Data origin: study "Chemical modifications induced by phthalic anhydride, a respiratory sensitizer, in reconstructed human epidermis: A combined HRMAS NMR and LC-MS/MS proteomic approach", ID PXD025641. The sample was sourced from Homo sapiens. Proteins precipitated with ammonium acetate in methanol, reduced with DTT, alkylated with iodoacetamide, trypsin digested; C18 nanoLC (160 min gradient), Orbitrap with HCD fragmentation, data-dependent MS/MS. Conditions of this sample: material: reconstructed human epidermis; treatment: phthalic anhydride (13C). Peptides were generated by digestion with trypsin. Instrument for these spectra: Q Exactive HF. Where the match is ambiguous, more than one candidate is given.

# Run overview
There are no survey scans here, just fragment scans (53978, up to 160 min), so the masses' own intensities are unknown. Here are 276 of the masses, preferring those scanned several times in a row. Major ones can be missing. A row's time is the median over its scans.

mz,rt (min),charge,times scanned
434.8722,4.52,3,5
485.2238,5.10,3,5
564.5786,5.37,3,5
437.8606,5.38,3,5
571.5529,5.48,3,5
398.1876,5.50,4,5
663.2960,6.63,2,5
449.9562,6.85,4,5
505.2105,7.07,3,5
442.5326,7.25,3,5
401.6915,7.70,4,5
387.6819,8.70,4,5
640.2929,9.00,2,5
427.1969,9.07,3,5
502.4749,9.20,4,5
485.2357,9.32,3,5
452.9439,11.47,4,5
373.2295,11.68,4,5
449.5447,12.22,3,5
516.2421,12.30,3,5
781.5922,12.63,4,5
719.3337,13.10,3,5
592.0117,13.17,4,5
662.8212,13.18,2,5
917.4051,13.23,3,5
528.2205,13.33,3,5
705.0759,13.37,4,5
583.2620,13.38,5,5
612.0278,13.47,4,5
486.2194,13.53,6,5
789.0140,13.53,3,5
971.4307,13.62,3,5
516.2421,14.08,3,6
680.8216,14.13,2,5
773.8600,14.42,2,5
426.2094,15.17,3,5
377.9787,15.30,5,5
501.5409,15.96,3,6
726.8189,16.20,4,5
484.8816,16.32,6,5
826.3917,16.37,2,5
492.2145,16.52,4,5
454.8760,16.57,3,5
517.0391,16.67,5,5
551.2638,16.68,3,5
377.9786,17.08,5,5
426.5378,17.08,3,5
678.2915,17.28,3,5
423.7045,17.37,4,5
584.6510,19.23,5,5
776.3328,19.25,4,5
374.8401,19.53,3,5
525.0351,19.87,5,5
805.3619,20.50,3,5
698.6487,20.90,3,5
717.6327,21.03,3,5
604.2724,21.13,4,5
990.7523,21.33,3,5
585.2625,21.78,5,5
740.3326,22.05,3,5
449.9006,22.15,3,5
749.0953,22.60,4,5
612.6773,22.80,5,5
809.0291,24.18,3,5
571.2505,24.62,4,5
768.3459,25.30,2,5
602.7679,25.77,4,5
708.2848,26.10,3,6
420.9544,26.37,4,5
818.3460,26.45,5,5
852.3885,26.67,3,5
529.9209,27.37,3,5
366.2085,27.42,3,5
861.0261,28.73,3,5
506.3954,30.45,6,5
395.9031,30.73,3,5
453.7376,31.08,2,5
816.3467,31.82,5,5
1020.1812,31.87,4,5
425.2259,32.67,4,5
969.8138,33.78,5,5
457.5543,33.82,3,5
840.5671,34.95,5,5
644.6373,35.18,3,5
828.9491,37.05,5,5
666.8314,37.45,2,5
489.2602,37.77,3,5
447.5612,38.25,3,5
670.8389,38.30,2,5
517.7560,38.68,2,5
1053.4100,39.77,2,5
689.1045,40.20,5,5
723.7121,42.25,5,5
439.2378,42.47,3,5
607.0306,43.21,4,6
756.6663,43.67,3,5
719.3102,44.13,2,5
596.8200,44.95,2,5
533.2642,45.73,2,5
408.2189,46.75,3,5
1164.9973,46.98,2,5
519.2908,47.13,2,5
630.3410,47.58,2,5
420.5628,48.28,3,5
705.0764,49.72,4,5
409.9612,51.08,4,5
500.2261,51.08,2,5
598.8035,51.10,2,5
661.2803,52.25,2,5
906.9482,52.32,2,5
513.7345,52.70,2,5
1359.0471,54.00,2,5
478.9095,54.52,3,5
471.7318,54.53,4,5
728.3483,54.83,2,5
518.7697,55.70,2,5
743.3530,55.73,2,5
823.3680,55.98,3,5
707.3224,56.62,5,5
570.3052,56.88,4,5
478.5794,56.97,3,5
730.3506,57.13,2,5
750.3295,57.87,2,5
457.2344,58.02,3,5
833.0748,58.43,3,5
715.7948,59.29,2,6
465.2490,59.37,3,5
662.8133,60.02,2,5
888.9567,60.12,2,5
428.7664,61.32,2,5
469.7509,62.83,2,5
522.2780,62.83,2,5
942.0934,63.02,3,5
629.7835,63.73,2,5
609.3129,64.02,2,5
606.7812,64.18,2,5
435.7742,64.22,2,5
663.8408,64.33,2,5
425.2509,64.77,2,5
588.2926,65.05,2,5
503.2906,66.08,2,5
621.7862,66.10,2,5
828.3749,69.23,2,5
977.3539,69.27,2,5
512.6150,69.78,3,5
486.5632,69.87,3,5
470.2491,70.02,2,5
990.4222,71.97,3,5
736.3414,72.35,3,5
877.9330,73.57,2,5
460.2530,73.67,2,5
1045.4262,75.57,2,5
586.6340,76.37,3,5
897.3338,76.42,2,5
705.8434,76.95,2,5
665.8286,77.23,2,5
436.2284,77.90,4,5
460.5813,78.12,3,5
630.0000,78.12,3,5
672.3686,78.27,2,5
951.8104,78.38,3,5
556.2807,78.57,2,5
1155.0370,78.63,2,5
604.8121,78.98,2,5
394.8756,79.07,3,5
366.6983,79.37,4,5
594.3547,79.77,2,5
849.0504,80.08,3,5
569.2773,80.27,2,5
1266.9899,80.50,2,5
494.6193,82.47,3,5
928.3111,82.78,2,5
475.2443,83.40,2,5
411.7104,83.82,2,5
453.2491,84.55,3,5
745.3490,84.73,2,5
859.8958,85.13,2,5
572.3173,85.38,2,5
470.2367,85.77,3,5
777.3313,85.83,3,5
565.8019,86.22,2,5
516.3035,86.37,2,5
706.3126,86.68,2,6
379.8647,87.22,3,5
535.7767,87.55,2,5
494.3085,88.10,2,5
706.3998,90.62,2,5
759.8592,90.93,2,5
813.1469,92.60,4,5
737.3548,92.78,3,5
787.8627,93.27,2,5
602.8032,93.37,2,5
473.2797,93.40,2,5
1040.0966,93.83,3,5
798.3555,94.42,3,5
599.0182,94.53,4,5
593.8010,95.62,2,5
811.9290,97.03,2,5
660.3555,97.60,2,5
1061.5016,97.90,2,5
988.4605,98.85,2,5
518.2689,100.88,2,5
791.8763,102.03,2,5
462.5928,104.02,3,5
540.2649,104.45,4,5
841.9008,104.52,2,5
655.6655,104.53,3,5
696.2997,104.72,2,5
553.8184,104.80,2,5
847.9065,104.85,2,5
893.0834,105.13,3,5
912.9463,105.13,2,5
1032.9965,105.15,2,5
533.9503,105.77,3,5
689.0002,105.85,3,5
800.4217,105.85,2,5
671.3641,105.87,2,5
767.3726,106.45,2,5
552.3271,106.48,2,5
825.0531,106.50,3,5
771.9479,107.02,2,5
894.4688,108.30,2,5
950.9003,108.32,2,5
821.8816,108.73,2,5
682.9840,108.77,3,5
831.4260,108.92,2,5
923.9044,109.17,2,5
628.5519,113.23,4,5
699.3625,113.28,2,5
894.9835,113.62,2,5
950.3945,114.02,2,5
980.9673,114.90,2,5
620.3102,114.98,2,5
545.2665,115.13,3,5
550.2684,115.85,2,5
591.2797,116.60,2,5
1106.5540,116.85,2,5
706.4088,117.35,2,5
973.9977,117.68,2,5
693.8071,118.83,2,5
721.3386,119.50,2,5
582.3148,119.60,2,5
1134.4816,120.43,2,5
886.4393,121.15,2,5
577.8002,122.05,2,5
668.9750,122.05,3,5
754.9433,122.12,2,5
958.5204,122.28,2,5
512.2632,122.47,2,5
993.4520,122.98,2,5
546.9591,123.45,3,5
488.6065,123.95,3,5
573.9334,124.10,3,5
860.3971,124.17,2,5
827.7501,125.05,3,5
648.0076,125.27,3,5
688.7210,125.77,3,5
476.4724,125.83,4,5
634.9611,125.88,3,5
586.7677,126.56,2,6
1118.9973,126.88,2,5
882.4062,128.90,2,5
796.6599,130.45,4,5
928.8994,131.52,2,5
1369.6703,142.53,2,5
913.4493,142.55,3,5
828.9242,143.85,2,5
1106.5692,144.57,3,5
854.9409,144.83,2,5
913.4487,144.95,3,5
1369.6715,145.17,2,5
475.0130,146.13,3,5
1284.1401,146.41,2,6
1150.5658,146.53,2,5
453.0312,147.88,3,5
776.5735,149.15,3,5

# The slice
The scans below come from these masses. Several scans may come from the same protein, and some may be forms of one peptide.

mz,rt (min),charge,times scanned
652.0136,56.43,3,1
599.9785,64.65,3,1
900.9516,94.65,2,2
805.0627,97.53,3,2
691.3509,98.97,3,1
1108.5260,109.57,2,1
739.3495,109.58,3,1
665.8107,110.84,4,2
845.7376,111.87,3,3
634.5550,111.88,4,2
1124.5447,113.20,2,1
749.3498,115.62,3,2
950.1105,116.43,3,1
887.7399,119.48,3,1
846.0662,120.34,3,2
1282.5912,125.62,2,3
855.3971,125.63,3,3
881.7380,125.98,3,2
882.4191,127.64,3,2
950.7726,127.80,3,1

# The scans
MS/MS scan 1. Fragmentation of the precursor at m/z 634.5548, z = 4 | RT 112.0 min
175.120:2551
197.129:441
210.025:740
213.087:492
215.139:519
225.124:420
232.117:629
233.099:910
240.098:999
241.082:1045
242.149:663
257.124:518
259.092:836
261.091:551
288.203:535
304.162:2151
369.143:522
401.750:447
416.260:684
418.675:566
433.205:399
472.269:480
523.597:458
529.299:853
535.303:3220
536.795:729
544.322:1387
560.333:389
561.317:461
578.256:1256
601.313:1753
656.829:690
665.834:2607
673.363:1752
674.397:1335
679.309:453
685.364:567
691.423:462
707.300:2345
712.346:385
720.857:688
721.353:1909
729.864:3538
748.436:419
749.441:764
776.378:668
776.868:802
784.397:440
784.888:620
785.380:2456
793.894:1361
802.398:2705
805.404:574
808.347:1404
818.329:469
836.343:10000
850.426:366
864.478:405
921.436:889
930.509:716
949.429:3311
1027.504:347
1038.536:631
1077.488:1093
Peak assignments:
- y1 +R, 175.120
- y2 +E, 304.162
- y3 +E, 433.205
- y7^2, 472.269
- y8^2 +E, 536.795
- y9^2 +E, 601.313
- y10^2 +E, 665.834
- y11^2 +Q, 729.864
- y12^2 +Q, 793.894
- b4, 578.256
- b5 +E, 707.300
- b6 +E, 836.343
- b6^2, 418.675
- b7 +L, 949.429
- b8 +Q, 1077.488
- y5-NH3, 685.364
- y10-H2O^2, 656.829
- y11-H2O^2, 720.857
- y11-NH3^2, 721.353
- y12-H2O^2, 784.888
- y12-NH3^2, 785.380
- b6-H2O, 818.329
- a5, 679.309
- a6, 808.347
- a7, 921.436
- EE-H2O internal, 241.082
- LQ internal, 242.149
- QQ internal, 257.124
- EE internal, 259.092
Best candidate: YREEEELQQEEEQLLREER
Probability: 0.99
Alternative assignments: none
Source protein: Trichohyalin (TCHH, Q07283)

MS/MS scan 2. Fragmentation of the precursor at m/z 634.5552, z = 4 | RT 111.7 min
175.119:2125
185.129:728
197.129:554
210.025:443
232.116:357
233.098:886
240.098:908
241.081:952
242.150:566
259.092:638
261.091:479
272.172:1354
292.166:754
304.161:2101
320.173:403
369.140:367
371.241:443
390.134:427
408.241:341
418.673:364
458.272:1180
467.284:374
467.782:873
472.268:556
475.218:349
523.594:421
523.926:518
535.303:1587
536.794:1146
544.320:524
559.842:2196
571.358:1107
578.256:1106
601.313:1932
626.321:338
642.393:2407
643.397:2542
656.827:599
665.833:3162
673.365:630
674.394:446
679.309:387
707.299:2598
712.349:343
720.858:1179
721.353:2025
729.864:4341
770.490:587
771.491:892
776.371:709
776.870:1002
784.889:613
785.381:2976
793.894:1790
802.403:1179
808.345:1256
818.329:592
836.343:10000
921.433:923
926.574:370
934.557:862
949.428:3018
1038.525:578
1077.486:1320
Same precursor as scan 1 and at about the same time. The peaks in common include scan 1's y1, y2, y7^2, y8^2, y9^2, y10^2, y11^2 and y12^2.
Peak assignments:
- y1 +R, 175.119
- y2 +E, 304.161
- y6^2, 408.241
- y7^2 +Q, 472.268
- y8^2 +E, 536.794
- y9^2 +E, 601.313
- y10^2 +E, 665.833
- y11^2 +Q, 729.864
- y12^2 +Q, 793.894
- b2 +YR, 320.173
- b4 +EE, 578.256
- b5 +E, 707.299
- b6 +E, 836.343
- b6^2, 418.673
- b7 +L, 949.428
- b7^2, 475.218
- b8 +Q, 1077.486
- y10-H2O^2, 656.827
- y11-H2O^2, 720.858
- y11-NH3^2, 721.353
- y12-H2O^2, 784.889
- y12-NH3^2, 785.381
- b6-H2O, 818.329
- a5, 679.309
- a6, 808.345
- a7, 921.433
- EE-H2O internal, 241.081
- LQ internal, 242.150
- EE internal, 259.092
Best candidate: YREEEELQQEEEQLLREER
Probability: 0.99
Alternative assignments: none
Source protein: Trichohyalin (TCHH, Q07283)

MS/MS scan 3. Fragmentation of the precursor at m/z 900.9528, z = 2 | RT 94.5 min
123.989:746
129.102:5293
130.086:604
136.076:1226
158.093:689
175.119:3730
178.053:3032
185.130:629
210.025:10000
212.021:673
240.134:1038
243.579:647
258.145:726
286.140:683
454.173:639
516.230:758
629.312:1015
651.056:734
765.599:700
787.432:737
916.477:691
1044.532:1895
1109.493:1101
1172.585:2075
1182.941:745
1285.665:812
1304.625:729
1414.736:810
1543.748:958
Peak assignments:
- y1 +R, 175.119
- y6, 787.432
- y7 +E, 916.477
- y8 +Q, 1044.532
- y9 +Q, 1172.585
- y10 +L, 1285.665
- y11 +E, 1414.736
- y12 +E, 1543.748
- b2 +KE, 258.145
- b4 +EE, 516.230
- b5 +L, 629.312
- y1-NH3, 158.093
- b2-H2O, 240.134
Best candidate: KEEELQQEEEQLLR
Probability: 0.99
Alternative assignments: none
Source protein: Trichohyalin (TCHH, Q07283)

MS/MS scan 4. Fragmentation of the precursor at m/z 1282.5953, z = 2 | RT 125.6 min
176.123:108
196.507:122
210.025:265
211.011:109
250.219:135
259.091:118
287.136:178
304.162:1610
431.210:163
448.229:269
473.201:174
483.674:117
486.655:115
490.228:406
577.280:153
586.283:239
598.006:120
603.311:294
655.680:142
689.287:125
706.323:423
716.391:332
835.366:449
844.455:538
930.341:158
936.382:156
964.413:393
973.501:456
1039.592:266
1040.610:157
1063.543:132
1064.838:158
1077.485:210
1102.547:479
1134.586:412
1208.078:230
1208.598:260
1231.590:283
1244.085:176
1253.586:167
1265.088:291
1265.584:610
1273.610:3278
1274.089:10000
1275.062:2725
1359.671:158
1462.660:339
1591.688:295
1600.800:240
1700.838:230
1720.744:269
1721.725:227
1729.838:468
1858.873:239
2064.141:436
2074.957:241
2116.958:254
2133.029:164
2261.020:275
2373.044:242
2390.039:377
Peak assignments:
- y2 +ER, 304.162
- y4 +GE, 490.228
- y5 +L, 603.311
- y6 +L, 716.391
- y7 +Q, 844.455
- y8 +E, 973.501
- y9 +E, 1102.547
- y10 +E, 1231.590
- y13 +LQQ, 1600.800
- y14 +E, 1729.838
- y15 +E, 1858.873
- y17 +EE, 2116.958
- b3 +QYR, 448.229
- b4 +E, 577.280
- b5 +E, 706.323
- b6 +E, 835.366
- b7 +E, 964.413
- b8 +L, 1077.485
- b11 +QQE, 1462.660
- b12 +E, 1591.688
- b13 +E, 1720.744
- b16 +QLL, 2074.957
- b18 +GE, 2261.020
- b19 +E, 2390.039
- y2-NH3, 287.136
- y4-NH3, 473.201
- y5-NH3, 586.283
- b3-NH3, 431.210
- b5-NH3, 689.287
- b19-NH3, 2373.044
- p-H2O^2, 1273.610
- p-NH3^2, 1274.089
- EE internal, 259.091
Best candidate: QYREEEELQQEEEQLLGEER
Probability: 0.99
Alternative assignments: none
Source protein: Trichohyalin (TCHH, Q07283)

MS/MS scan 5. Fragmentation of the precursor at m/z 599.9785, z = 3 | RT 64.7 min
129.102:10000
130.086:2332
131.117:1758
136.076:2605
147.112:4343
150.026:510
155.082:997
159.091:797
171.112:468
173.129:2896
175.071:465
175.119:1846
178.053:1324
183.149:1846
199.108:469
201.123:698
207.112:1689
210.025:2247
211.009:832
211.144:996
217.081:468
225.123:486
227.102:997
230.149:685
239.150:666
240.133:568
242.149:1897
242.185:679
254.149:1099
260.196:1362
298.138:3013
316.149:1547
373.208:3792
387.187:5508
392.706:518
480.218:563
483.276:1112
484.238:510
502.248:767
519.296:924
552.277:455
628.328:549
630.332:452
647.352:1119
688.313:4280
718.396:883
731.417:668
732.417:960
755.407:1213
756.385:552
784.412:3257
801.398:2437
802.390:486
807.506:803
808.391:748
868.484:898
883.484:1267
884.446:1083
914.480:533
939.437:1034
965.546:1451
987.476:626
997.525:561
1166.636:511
Peak assignments:
- y1 +K, 147.112
- y3 +PE, 373.208
- y4 +E, 502.248
- y5^2 +E, 316.149
- y6 +G, 688.313
- y7 +L, 801.398
- y8 +L, 914.480
- b2 +LQ, 242.149
- b6, 756.385
- b7 +Q, 884.446
- b8 +L, 997.525
- y1-H2O, 129.102
- y1-NH3, 130.086
- y4-H2O, 484.238
- b2-NH3, 225.123
- KEE internal, 387.187
Best candidate: LQQKEEQLLGEEPEK
Probability: 0.99
Alternative assignments: none
Source protein: Trichohyalin (TCHH, Q07283)

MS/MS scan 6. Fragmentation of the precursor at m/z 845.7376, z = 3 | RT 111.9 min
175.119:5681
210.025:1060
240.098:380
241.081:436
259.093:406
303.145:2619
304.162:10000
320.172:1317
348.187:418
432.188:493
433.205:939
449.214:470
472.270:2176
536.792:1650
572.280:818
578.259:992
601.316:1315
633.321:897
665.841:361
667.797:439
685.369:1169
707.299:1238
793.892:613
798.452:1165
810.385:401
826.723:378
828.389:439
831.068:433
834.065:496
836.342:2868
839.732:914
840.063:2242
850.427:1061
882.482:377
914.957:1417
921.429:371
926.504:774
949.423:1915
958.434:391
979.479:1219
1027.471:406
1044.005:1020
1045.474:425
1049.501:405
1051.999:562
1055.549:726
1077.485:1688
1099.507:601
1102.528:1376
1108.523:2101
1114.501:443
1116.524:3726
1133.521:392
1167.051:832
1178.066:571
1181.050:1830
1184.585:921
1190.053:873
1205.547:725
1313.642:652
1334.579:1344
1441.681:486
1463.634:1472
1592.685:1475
The same neutral mass as scan 2, at another charge and at about the same time. Shared peaks include that scan's b8, y1, y2, y7^2, y8^2, y9^2, y10^2 and y12^2.
Peak assignments:
- y1 +R, 175.119
- y2 +E, 304.162
- y3 +E, 433.205
- y7^2, 472.270
- y8^2 +E, 536.792
- y9^2 +E, 601.316
- y10^2 +E, 665.841
- y12^2 +QQ, 793.892
- y13^2 +L, 850.427
- y14^2 +E, 914.957
- y15^2 +E, 979.479
- y16^2 +E, 1044.005
- y17^2 +E, 1108.523
- b2 +YR, 320.172
- b3 +E, 449.214
- b4 +E, 578.259
- b5 +E, 707.299
- b6 +E, 836.342
- b7 +L, 949.423
- b8 +Q, 1077.485
- b9 +Q, 1205.547
- b10 +E, 1334.579
- b10^2, 667.797
- b11 +E, 1463.634
- b12 +E, 1592.685
- b16^2, 1051.999
- b17^2 +E, 1116.524
- b18^2 +E, 1181.050
- y4-NH3, 572.280
- y5-NH3, 685.369
- y6-NH3, 798.452
- y7-NH3, 926.504
- y8-NH3, 1055.549
- y9-NH3, 1184.585
- y10-NH3, 1313.642
- y11-NH3, 1441.681
- y17-H2O^2, 1099.507
- y18-NH3^2, 1178.066
- b2-NH3, 303.145
- b3-NH3, 432.188
- a7, 921.429
- p-H2O^3, 839.732
- p-NH3^3, 840.063
- EE-H2O internal, 241.081
- EE internal, 259.093
Best candidate: YREEEELQQEEEQLLREER
Probability: 0.99
Alternative assignments: none
Source protein: Trichohyalin (TCHH, Q07283)

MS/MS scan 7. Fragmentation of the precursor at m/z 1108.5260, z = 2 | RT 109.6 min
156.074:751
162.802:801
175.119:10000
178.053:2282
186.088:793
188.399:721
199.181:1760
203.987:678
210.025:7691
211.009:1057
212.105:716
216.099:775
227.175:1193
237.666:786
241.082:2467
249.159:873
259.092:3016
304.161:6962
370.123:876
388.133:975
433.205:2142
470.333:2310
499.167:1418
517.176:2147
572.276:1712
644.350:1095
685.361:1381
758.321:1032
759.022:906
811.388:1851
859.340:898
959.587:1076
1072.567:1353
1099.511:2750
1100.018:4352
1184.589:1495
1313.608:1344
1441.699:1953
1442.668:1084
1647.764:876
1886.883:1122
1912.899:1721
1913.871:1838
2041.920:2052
Against scan 1, this peptide measures about 319.15 Da lighter. Recurring here: that scan's y1, y2 and y3. Moved by the same mass: scan 1's b8 to 758.321 (b6 here).
Peak assignments:
- y1 +R, 175.119
- y2 +E, 304.161
- y3 +E, 433.205
- y8, 1072.567
- b2 +EE, 259.092
- b3 +E, 388.133
- b4 +E, 517.176
- b6 +LQ, 758.321
- b15, 1912.899
- b16 +E, 2041.920
- y4-NH3, 572.276
- y5-NH3, 685.361
- y9-NH3, 1184.589
- y11-NH3, 1441.699
- b2-H2O, 241.082
- b3-H2O, 370.123
- b4-H2O, 499.167
- p-H2O^2, 1099.511
- p-NH3^2, 1100.018
- LL-CO internal, 199.181
- LL internal, 227.175
Best candidate: EEEELQQEEEQLLREER
Probability: 0.90
Alternative assignments: none
Source protein: Trichohyalin (TCHH, Q07283)

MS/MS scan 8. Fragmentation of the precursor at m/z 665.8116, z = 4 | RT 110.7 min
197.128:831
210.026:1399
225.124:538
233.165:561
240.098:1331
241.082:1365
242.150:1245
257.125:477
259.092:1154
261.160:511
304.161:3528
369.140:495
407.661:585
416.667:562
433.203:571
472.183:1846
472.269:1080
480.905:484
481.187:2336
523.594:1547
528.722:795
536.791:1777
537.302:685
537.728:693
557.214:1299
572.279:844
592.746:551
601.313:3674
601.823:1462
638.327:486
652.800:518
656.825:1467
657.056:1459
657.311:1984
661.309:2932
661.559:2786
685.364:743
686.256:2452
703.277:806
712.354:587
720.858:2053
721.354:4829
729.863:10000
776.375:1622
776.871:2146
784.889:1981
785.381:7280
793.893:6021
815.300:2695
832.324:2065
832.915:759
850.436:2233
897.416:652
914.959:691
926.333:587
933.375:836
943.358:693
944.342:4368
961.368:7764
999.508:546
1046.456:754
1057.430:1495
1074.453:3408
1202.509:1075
Relative to scan 7, the neutral mass is about 444.18 Da heavier. The peaks in common include that scan's y2 and y3. Moved by the same mass: that scan's b2 to 703.277 (b5 here), b3 to 832.324 (b6 here), b4 to 961.368 (b7 here), b6 to 1202.509 (b9 here).
Peak assignments:
- y2 +ER, 304.161
- y3 +E, 433.203
- y7^2, 472.269
- y8^2 +E, 536.791
- y9^2 +E, 601.313
- y11^2 +QE, 729.863
- y12^2 +Q, 793.893
- y13^2 +L, 850.436
- y14^2 +E, 914.959
- b5, 703.277
- b6 +E, 832.324
- b6^2, 416.667
- b7 +E, 961.368
- b7^2, 481.187
- b8 +L, 1074.453
- b8^2, 537.728
- b9 +Q, 1202.509
- y4-NH3, 572.279
- y5-NH3, 685.364
- y10-H2O^2, 656.825
- y11-H2O^2, 720.858
- y11-NH3^2, 721.354
- y12-H2O^2, 784.889
- y12-NH3^2, 785.381
- b4-NH3, 557.214
- b5-NH3, 686.256
- b6-NH3, 815.300
- b6-H2O^2, 407.661
- b7-H2O, 943.358
- b7-NH3, 944.342
- b7-H2O^2, 472.183
- b8-NH3, 1057.430
- b8-H2O^2, 528.722
- a7, 933.375
- a8, 1046.456
- p-H2O^4, 661.309
- p-NH3^4, 661.559
- EE-H2O internal, 241.082
- LQ internal, 242.150
- QQ internal, 257.125
- EE internal, 259.092
Best candidate: QC(+57.02)REEEELQQEEEQLLREER
Probability: 0.99
Alternative assignments: none
Source protein: Trichohyalin (TCHH, Q07283)

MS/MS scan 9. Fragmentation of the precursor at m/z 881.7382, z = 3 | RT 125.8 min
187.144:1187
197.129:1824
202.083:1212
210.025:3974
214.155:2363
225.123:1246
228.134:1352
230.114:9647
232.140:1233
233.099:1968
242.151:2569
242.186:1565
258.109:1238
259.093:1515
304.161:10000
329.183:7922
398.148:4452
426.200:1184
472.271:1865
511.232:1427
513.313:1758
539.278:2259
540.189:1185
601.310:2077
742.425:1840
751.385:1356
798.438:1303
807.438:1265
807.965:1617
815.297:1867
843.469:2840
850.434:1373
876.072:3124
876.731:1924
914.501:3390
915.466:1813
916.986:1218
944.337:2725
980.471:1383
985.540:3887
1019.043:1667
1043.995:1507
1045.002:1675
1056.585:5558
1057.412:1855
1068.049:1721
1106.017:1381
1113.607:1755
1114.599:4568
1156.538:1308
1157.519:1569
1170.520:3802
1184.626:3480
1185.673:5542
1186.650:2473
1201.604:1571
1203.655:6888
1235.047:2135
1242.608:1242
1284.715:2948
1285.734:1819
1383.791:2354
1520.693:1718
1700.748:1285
Against scan 8, this peptide measures about 17.02 Da lighter. Shared peaks include scan 8's y2, y7^2, y9^2 and y13^2. Moved by the same mass: that scan's b6 to 815.297, b7 to 944.337, b8 to 1057.412.
Peak assignments:
- y2 +ER, 304.161
- y7^2, 472.271
- y9 +EE, 1201.604
- y9^2, 601.310
- y13^2, 850.434
- y16^2 +EEE, 1043.995
- b6, 815.297
- b7 +E, 944.337
- b8 +L, 1057.412
- b18^2, 1170.520
- b19^2 +E, 1235.047
- y6-NH3, 798.438
- b4-NH3, 540.189
Best candidate: (-17.03)-QC(+57.02)REEEELQQEEEQLLREER
Probability: 0.90
Alternative assignments: none
Source protein: Trichohyalin (TCHH, Q07283)

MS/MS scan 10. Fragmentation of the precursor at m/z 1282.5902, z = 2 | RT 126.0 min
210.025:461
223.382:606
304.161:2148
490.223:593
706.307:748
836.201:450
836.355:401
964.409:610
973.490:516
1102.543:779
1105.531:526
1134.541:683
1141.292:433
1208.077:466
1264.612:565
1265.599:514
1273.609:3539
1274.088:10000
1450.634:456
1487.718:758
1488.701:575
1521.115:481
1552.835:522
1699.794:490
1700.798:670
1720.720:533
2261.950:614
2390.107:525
The same precursor as scan 4 and at about the same time. Recurring here: that scan's b5, b7, b13, y2, y4, y8 and y9.
Peak assignments:
- y2 +ER, 304.161
- y4 +GE, 490.223
- y8, 973.490
- y9 +E, 1102.543
- y12 +QQE, 1487.718
- b5, 706.307
- b7 +EE, 964.409
- b13, 1720.720
- b19, 2390.107
- p-H2O^2, 1273.609
- p-NH3^2, 1274.088
Best candidate: QYREEEELQQEEEQLLGEER
Probability: 0.90
Alternative assignments: none
Source protein: Trichohyalin (TCHH, Q07283)

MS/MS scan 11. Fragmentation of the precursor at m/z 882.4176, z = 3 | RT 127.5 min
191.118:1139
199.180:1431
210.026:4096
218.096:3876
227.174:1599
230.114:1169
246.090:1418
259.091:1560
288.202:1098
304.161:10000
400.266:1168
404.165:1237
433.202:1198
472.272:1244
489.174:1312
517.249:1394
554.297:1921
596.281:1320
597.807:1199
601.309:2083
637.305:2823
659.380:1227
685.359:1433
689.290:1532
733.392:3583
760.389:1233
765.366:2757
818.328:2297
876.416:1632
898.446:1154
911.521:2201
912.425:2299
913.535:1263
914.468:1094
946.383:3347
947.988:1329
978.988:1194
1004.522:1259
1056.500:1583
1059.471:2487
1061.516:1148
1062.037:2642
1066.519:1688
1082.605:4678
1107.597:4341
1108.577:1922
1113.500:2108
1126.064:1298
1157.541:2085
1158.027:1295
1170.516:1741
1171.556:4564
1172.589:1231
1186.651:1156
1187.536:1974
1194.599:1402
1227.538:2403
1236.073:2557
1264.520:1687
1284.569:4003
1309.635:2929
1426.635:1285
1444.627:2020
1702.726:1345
Peak assignments:
- y2 +ER, 304.161
- y3 +E, 433.202
- y7^2, 472.272
- y9^2 +EE, 601.309
- y14^2, 914.468
- y15^2 +E, 978.988
- b5, 689.290
- b6 +E, 818.328
- b7 +Q, 946.383
- b8 +L, 1059.471
- b9 +Q, 1187.536
- b11 +QE, 1444.627
- b13 +EE, 1702.726
- b18^2, 1171.556
- b19^2 +E, 1236.073
- y5-NH3, 685.359
- b9-NH3, 1170.516
- b11-H2O, 1426.635
- b19-NH3^2, 1227.538
- p-H2O^3, 876.416
Best candidate: (-17.03)-QYREEEQLQQEEEQLLREER
Probability: 0.99
Alternative assignments: none
Source protein: Trichohyalin (TCHH, Q07283)

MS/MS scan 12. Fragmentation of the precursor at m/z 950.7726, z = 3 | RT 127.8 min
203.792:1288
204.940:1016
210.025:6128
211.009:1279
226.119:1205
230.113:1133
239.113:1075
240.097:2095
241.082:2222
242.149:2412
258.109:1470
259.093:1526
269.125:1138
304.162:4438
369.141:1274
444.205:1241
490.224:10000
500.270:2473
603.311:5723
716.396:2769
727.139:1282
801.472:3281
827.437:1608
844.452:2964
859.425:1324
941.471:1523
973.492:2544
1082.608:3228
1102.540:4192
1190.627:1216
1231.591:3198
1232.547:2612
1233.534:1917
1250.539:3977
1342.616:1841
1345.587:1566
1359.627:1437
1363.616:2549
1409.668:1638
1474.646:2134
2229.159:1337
Against scan 4, the neutral mass is about 286.12 Da heavier. Recurring here: that scan's y2, y4, y5, y6, y7, y8, y9 and y10. Shifted by that mass: that scan's b7 to 1250.539 (b9 here), b8 to 1363.616 (b10 here).
Peak assignments:
- y2 +ER, 304.162
- y4 +GE, 490.224
- y5 +L, 603.311
- y6 +L, 716.396
- y7 +Q, 844.452
- y8 +E, 973.492
- y9 +E, 1102.540
- y10 +E, 1231.591
- y11 +Q, 1359.627
- b9, 1250.539
- b10 +L, 1363.616
- y7-NH3, 827.437
- y11-NH3, 1342.616
- b2-NH3, 269.125
- b10-H2O, 1345.587
- b11-NH3, 1474.646
- QE-CO internal, 230.113
- QE-H2O internal, 240.097
- EE-H2O internal, 241.082
- LQ internal, 242.149
- QE internal, 258.109
- EE internal, 259.093
Best candidate: ERQ(+0.98)YREEEELQQEEEQLLGEER
Probability: 0.90
Alternative assignments: none
Source protein: Trichohyalin (TCHH, Q07283)

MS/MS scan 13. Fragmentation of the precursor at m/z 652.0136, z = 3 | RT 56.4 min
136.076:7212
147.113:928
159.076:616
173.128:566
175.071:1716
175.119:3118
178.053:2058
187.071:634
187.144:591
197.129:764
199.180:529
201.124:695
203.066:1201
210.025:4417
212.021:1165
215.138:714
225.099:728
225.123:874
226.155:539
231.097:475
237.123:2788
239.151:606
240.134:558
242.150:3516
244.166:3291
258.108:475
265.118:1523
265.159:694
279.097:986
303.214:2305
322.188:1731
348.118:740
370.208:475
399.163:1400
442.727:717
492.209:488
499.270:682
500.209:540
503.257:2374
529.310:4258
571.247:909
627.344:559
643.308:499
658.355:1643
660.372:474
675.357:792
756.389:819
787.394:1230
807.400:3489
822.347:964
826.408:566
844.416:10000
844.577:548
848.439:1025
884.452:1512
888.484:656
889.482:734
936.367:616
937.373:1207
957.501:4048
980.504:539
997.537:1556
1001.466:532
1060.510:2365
Against scan 5, the neutral mass is about 156.11 Da heavier. Shared peaks include scan 5's b2, b6, b7 and b8. Moved by the same mass: that scan's y1 to 303.214 (y2 here), y3 to 529.310 (y4 here), y4 to 658.355 (y5 here), y6 to 844.416 (y7 here), y7 to 957.501 (y8 here).
Peak assignments:
- y1 +R, 175.119
- y2 +K, 303.214
- y4 +PE, 529.310
- y4^2, 265.159
- y5 +E, 658.355
- y6 +E, 787.394
- y7 +G, 844.416
- y8 +L, 957.501
- b2 +LQ, 242.150
- b3 +Q, 370.208
- b5 +KE, 627.344
- b6 +E, 756.389
- b7 +Q, 884.452
- b7^2, 442.727
- b8 +L, 997.537
- b8^2, 499.270
- b14^2, 826.408
- y14-NH3^2, 848.439
- b2-NH3, 225.123
- b8-NH3, 980.504
- GE-CO internal, 159.076
- GE internal, 187.071
- EQ internal, 258.108
Best candidate: LQQKEEQLLGEEPEKR
Probability: 0.99
Alternative assignments: none
Source protein: Trichohyalin (TCHH, Q07283)

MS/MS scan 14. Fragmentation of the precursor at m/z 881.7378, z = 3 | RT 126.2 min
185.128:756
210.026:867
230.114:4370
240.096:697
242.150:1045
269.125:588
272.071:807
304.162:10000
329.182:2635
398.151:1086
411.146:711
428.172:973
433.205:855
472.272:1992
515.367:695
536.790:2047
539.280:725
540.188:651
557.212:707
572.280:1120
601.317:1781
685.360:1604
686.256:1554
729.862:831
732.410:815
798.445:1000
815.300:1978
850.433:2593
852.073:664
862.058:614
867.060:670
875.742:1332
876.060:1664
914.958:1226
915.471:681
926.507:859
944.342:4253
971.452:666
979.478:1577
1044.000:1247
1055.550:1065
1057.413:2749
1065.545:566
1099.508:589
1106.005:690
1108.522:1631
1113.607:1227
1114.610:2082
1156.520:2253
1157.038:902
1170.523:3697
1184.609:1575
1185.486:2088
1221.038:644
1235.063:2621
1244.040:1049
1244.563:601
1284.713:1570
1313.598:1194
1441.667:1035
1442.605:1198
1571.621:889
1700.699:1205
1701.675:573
Same precursor as scan 9 and at about the same time. Shared peaks include scan 9's b8, b18^2, b19^2, y2, y7^2, y9^2, y13^2 and y16^2.
Peak assignments:
- y2 +ER, 304.162
- y3 +E, 433.205
- y7^2, 472.272
- y8^2 +E, 536.790
- y9^2 +E, 601.317
- y11^2 +QE, 729.862
- y13^2 +LQ, 850.433
- y14^2 +E, 914.958
- y15^2 +E, 979.478
- y16^2 +E, 1044.000
- y17^2 +E, 1108.522
- b2 +(-17.03)-QC(+57.02), 272.071
- b3 +R, 428.172
- b4 +E, 557.212
- b5 +E, 686.256
- b6 +E, 815.300
- b7 +E, 944.342
- b8 +L, 1057.413
- b9 +Q, 1185.486
- b11 +QE, 1442.605
- b12 +E, 1571.621
- b17^2, 1106.005
- b18^2 +E, 1170.523
- b19^2 +E, 1235.063
- y4-NH3, 572.280
- y5-NH3, 685.360
- y6-NH3, 798.445
- y7-NH3, 926.507
- y8-NH3, 1055.550
- y9-NH3, 1184.609
- y17-H2O^2, 1099.508
- b3-NH3, 411.146
- b4-NH3, 540.188
- p-H2O^3, 875.742
- p-NH3^3, 876.060
- LQ internal, 242.150
Best candidate: (-17.03)-QC(+57.02)REEEELQQEEEQLLREER
Probability: 0.99
Alternative assignments: none
Source protein: Trichohyalin (TCHH, Q07283)

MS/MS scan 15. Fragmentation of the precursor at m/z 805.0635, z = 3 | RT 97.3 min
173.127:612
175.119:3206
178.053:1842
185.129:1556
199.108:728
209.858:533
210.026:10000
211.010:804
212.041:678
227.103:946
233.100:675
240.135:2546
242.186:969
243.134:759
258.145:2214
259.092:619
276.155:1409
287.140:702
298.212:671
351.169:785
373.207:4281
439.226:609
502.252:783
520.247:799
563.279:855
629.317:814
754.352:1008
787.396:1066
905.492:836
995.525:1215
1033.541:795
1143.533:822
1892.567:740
Relative to scan 3, the neutral mass is about 612.28 Da heavier. The peaks in common include scan 3's b2 and b5. Moved by the same mass: scan 3's y1 to 787.396 (y6 here).
Peak assignments:
- y2 +EK, 276.155
- y3 +P, 373.207
- y4 +E, 502.252
- y6 +RE, 787.396
- b2 +KE, 258.145
- b5 +EEL, 629.317
- b9, 1143.533
- b2-H2O, 240.135
Best candidate: KEEELQQEEEQLLREEPEK
Probability: 0.90
Alternative assignments: none
Source protein: Trichohyalin (TCHH, Q07283)

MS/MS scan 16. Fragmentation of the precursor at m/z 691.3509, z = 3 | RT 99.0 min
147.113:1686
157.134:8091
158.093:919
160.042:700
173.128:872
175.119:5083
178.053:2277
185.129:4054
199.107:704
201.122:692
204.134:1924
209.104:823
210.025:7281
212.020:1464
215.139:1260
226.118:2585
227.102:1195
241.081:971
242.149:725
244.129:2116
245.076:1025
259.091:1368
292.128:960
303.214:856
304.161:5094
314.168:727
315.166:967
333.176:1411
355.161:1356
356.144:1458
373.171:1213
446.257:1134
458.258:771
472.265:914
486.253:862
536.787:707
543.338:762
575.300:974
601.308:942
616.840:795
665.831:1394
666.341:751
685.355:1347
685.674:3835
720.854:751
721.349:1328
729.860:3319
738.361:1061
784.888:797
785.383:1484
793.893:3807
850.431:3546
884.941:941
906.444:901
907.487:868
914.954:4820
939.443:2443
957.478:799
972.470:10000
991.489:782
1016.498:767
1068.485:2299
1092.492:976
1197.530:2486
Peak assignments:
- y1 +R, 175.119
- y2 +E, 304.161
- y7^2, 472.265
- y8^2 +E, 536.787
- y9^2 +E, 601.308
- y10^2 +E, 665.831
- y11^2 +Q, 729.860
- y12^2 +Q, 793.893
- y13^2 +L, 850.431
- y14^2 +E, 914.954
- y15^2 +D, 972.470
- b2 +KD, 244.129
- b3 +E, 373.171
- b4 +L, 486.253
- b14^2, 884.941
- y1-NH3, 158.093
- y11-H2O^2, 720.854
- y11-NH3^2, 721.349
- y12-H2O^2, 784.888
- y12-NH3^2, 785.383
- y14-NH3^2, 906.444
- b2-H2O, 226.118
- b2-NH3, 227.102
- b3-H2O, 355.161
- b3-NH3, 356.144
- a4, 458.258
- p-NH3^3, 685.674
- EE-H2O internal, 241.081
- LQ internal, 242.149
- DE internal, 245.076
- EE internal, 259.091
Best candidate: KDELQQEEEQLLREER
Probability: 0.90
Alternative assignments: none
Source protein: Trichohyalin (TCHH, Q07283)

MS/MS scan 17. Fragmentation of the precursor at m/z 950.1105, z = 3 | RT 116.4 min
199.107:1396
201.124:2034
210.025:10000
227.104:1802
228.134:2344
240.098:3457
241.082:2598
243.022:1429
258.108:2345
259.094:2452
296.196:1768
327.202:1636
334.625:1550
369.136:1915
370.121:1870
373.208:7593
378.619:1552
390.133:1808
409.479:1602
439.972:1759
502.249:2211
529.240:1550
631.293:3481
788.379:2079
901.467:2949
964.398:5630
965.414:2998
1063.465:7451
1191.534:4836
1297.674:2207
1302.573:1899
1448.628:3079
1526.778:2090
Peak assignments:
- y3 +PEK, 373.208
- y4 +E, 502.249
- y5 +E, 631.293
- b7, 964.398
- b8 +V, 1063.465
- b9 +Q, 1191.534
- b11 +QE, 1448.628
- b10-NH3, 1302.573
- b15-H2O^2, 965.414
- EP-CO internal, 199.107
- EP internal, 227.104
- VQ internal, 228.134
- QE-H2O internal, 240.098
- EE-H2O internal, 241.082
- QE internal, 258.108
- EE internal, 259.094
Best candidate: QYREEEEVQQEEEQLLREEPEK at M+1
Probability: 0.50
Alternative assignments: QYREEEEVQQEEEQ(+0.98)LLREEPEK (0.30); QYREEEEVQQ(+0.98)EEEQLLREEPEK (0.05)
Deamidation and a 13C precursor both add about 1 Da.
Source protein: Trichohyalin (TCHH, Q07283)

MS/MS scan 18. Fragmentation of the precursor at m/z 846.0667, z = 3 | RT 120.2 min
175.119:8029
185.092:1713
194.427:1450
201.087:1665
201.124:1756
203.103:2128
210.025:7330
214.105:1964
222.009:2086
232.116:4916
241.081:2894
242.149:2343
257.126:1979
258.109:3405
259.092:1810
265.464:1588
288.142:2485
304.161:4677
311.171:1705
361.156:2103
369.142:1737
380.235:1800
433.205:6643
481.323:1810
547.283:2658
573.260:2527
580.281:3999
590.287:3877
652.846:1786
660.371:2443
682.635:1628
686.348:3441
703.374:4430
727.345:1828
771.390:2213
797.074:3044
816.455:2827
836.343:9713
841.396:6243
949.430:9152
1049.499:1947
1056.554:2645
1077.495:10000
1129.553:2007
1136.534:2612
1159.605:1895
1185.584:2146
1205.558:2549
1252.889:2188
Against scan 2, the neutral mass is about 0.99 Da heavier. The peaks in common include scan 2's b6, b7, b8, y1 and y2.
Peak assignments:
- y1 +R, 175.119
- y2 +E, 304.161
- y3 +E, 433.205
- y4 +R(+0.98), 590.287
- y5 +L, 703.374
- y6 +L, 816.455
- b6, 836.343
- b7 +L, 949.430
- b8 +Q, 1077.495
- b9 +Q, 1205.558
- y4-NH3, 573.260
- y5-NH3, 686.348
- y9-NH3, 1185.584
- EE-H2O internal, 241.081
- LQ internal, 242.149
- QQ internal, 257.126
- QE internal, 258.109
- EE internal, 259.092
Best candidate: YREEEELQQEEEQLLR(+0.98)EER
Probability: 0.90
Alternative assignments: none
Source protein: Trichohyalin (TCHH, Q07283)

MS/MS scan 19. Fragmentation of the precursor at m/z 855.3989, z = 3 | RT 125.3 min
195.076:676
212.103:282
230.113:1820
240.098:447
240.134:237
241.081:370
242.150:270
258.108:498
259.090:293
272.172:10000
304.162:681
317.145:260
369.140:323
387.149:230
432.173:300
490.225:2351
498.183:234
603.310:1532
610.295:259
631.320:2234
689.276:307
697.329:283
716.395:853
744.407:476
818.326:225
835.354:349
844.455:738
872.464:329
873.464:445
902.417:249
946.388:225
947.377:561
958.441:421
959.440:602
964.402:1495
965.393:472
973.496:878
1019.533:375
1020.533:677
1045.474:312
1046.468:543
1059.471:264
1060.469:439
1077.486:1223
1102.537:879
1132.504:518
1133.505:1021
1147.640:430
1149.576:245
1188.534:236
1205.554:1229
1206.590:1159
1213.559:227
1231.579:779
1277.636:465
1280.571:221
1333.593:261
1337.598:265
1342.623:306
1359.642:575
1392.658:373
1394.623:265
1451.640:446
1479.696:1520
The same neutral mass as scan 4, in a different charge state and at about the same time. Recurring here: scan 4's y2, y4, y5, y6, y7, y8, y9 and y10.
Peak assignments:
- y2 +ER, 304.162
- y4 +GE, 490.225
- y5 +L, 603.310
- y6 +L, 716.395
- y7 +Q, 844.455
- y8 +E, 973.496
- y9 +E, 1102.537
- y10 +E, 1231.579
- y11 +Q, 1359.642
- b6, 835.354
- b7 +E, 964.402
- b8 +L, 1077.486
- b9 +Q, 1205.554
- b10 +Q, 1333.593
- y11-NH3, 1342.623
- b6-NH3, 818.326
- b7-H2O, 946.388
- b7-NH3, 947.377
- b8-H2O, 1059.471
- b8-NH3, 1060.469
- QEE-H2O internal, 369.140
- QEE internal, 387.149
Best candidate: QYREEEELQQEEEQLLGEER
Probability: 0.99
Alternative assignments: none
Source protein: Trichohyalin (TCHH, Q07283)
Likely interfering peptide: TQSDAGEFQLPFDPR, charge 2, m/z 854.40; its peaks: b2 230.113, y2 272.172, b3 317.145, b4 432.173, y5 631.320, b7 689.276, y6 744.407, y7 872.464, y8 1019.533

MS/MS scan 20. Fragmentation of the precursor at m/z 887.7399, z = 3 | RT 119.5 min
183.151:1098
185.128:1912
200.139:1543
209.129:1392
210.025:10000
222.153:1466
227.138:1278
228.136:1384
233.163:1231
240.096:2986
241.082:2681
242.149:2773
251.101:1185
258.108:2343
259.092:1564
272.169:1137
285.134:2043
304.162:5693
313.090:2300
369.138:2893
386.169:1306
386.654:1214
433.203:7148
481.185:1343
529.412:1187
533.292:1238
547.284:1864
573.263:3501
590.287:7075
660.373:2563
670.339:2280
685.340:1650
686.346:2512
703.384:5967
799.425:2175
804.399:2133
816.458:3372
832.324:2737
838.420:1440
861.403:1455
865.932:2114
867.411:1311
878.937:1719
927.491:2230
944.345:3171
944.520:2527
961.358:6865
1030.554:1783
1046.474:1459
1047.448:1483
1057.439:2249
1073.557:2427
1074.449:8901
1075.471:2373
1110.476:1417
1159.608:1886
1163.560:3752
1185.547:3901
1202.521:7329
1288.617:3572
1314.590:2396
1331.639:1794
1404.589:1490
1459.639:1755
Against scan 8, the neutral mass is about 0.98 Da heavier. Recurring here: that scan's b6, b7, b7^2, b8, b9, y2 and y3.
Peak assignments:
- y2 +ER, 304.162
- y3 +E, 433.203
- y4 +R(+0.98), 590.287
- y5 +L, 703.384
- y6 +L, 816.458
- y7 +Q, 944.520
- y8 +E, 1073.557
- y10 +EE, 1331.639
- b6, 832.324
- b7 +E, 961.358
- b7^2, 481.185
- b8 +L, 1074.449
- b9 +Q, 1202.521
- y4-NH3, 573.263
- y5-NH3, 686.346
- y6-NH3, 799.425
- y7-NH3, 927.491
- b7-NH3, 944.345
- b8-NH3, 1057.439
- QE-H2O internal, 240.096
- EE-H2O internal, 241.082
- LQ internal, 242.149
- QE internal, 258.108
- EE internal, 259.092
- QQE internal, 386.169
Best candidate: QC(+57.02)REEEELQQEEEQLLR(+0.98)EER
Probability: 0.90
Alternative assignments: none
Source protein: Trichohyalin (TCHH, Q07283)

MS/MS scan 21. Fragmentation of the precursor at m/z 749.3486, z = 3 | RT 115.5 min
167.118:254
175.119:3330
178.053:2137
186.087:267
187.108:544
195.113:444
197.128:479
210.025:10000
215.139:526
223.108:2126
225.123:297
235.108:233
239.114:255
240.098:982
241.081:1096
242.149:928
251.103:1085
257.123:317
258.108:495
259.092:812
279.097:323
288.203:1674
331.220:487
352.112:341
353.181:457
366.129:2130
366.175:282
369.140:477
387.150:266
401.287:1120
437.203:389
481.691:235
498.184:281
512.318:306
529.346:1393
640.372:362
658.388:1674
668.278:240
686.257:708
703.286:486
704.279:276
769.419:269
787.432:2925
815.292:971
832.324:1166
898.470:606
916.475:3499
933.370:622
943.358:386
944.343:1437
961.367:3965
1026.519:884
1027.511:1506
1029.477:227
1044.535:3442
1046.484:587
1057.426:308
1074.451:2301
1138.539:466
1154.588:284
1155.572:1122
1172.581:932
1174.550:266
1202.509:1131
Compared with scan 8, this peptide measures about 414.19 Da lighter. The peaks in common include that scan's b5, b6, b7, b8 and b9.
Peak assignments:
- y1 +R, 175.119
- y2 +L, 288.203
- y3 +L, 401.287
- y4 +Q, 529.346
- y5 +E, 658.388
- y6 +E, 787.432
- y7 +E, 916.475
- y8 +Q, 1044.535
- y9 +Q, 1172.581
- b5, 703.286
- b6 +E, 832.324
- b7 +E, 961.367
- b8 +L, 1074.451
- b9 +Q, 1202.509
- y4-NH3, 512.318
- y5-H2O, 640.372
- y6-H2O, 769.419
- y7-H2O, 898.470
- y8-H2O, 1026.519
- y8-NH3, 1027.511
- y9-H2O, 1154.588
- y9-NH3, 1155.572
- b5-NH3, 686.257
- b6-NH3, 815.292
- b7-H2O, 943.358
- b7-NH3, 944.343
- b8-NH3, 1057.426
- a7, 933.370
- QE-H2O internal, 240.098
- EE-H2O internal, 241.081
- LQ internal, 242.149
- QQ internal, 257.123
- QE internal, 258.108
- EE internal, 259.092
- QEE-H2O internal, 369.140
- QEE internal, 387.150
Best candidate: QC(+57.02)REEEELQQEEEQLLR
Probability: 0.99
Alternative assignments: none
Source protein: Trichohyalin (TCHH, Q07283)

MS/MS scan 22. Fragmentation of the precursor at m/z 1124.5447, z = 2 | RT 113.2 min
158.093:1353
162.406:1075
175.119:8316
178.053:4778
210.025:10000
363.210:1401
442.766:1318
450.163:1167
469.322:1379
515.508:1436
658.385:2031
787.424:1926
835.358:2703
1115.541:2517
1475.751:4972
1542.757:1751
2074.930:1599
Peak assignments:
- y1 +R, 175.119
- y5, 658.385
- y6 +E, 787.424
- y12, 1542.757
- b6, 835.358
- y1-NH3, 158.093
- p-H2O^2, 1115.541
Best candidate: QYREEEQLQQEEEQLLR
Probability: 0.90
Alternative assignments: none
Source protein: Trichohyalin (TCHH, Q07283)

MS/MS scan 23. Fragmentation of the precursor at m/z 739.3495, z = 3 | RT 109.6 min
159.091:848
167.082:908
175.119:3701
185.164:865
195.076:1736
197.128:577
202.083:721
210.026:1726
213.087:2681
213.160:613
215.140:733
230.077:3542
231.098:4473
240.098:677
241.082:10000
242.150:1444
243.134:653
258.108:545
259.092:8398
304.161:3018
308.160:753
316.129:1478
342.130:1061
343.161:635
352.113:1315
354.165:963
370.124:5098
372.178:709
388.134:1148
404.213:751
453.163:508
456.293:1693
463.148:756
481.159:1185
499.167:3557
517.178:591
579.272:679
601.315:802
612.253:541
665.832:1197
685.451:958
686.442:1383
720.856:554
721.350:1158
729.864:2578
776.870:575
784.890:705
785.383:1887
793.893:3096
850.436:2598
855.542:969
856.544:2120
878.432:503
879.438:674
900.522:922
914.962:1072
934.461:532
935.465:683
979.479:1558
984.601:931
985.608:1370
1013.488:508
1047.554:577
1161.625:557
The same neutral mass as scan 7, at another charge and at about the same time. Recurring here: scan 7's b2, b3, b4, y1 and y2.
Peak assignments:
- y1 +R, 175.119
- y2 +E, 304.161
- y9^2, 601.315
- y10^2 +E, 665.832
- y11^2 +Q, 729.864
- y12^2 +Q, 793.893
- y13^2 +L, 850.436
- y14^2 +E, 914.962
- y15^2 +E, 979.479
- b2 +EE, 259.092
- b3 +E, 388.134
- b4 +E, 517.178
- y11-H2O^2, 720.856
- y11-NH3^2, 721.350
- y12-H2O^2, 784.890
- y12-NH3^2, 785.383
- b2-H2O, 241.082
- b3-H2O, 370.124
- b4-H2O, 499.167
- b5-H2O, 612.253
- a2, 231.098
- EL-CO internal, 215.140
- QE-H2O internal, 240.098
- LQ internal, 242.150
- EL internal, 243.134
- QE internal, 258.108
- EEL-H2O internal, 354.165
- EEL internal, 372.178
Best candidate: EEEELQQEEEQLLREER
Probability: 0.99
Alternative assignments: none
Source protein: Trichohyalin (TCHH, Q07283)

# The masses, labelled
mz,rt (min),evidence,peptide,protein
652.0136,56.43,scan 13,LQQKEEQLLGEEPEKR,TCHH
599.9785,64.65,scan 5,LQQKEEQLLGEEPEK,TCHH
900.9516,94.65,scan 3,KEEELQQEEEQLLR,TCHH
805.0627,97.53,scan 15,KEEELQQEEEQLLREEPEK,TCHH
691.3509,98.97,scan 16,KDELQQEEEQLLREER,TCHH
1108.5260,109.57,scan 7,EEEELQQEEEQLLREER,TCHH
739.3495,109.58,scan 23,EEEELQQEEEQLLREER,TCHH
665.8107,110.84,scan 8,QC(+57.02)REEEELQQEEEQLLREER,TCHH
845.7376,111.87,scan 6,YREEEELQQEEEQLLREER,TCHH
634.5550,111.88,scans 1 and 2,YREEEELQQEEEQLLREER,TCHH
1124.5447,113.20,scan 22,QYREEEQLQQEEEQLLR,TCHH
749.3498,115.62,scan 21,QC(+57.02)REEEELQQEEEQLLR,TCHH
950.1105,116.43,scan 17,QYREEEEVQQEEEQLLREEPEK at M+1 (uncertain),TCHH
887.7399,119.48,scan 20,QC(+57.02)REEEELQQEEEQLLR(+0.98)EER,TCHH
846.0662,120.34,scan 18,YREEEELQQEEEQLLR(+0.98)EER,TCHH
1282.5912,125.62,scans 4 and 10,QYREEEELQQEEEQLLGEER,TCHH
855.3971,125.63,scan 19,QYREEEELQQEEEQLLGEER,TCHH
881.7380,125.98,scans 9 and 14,(-17.03)-QC(+57.02)REEEELQQEEEQLLREER,TCHH
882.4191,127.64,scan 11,(-17.03)-QYREEEQLQQEEEQLLREER,TCHH
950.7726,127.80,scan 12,ERQ(+0.98)YREEEELQQEEEQLLGEER,TCHH

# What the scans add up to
- Scans 1, 2, 3, 4, 5, 6, 7, 8, 9, 10, 11, 12, 13, 14, 15, 16, 17, 18, 19, 20, 21, 22 and 23: 14 peptides of Trichohyalin (TCHH, Q07283). These scans cover residues 929-948, 966-981, 990-1008, 1023-1038, 1047-1068, 1082-1100, 1109-1128 and 1139-1160 of its 1943 residues.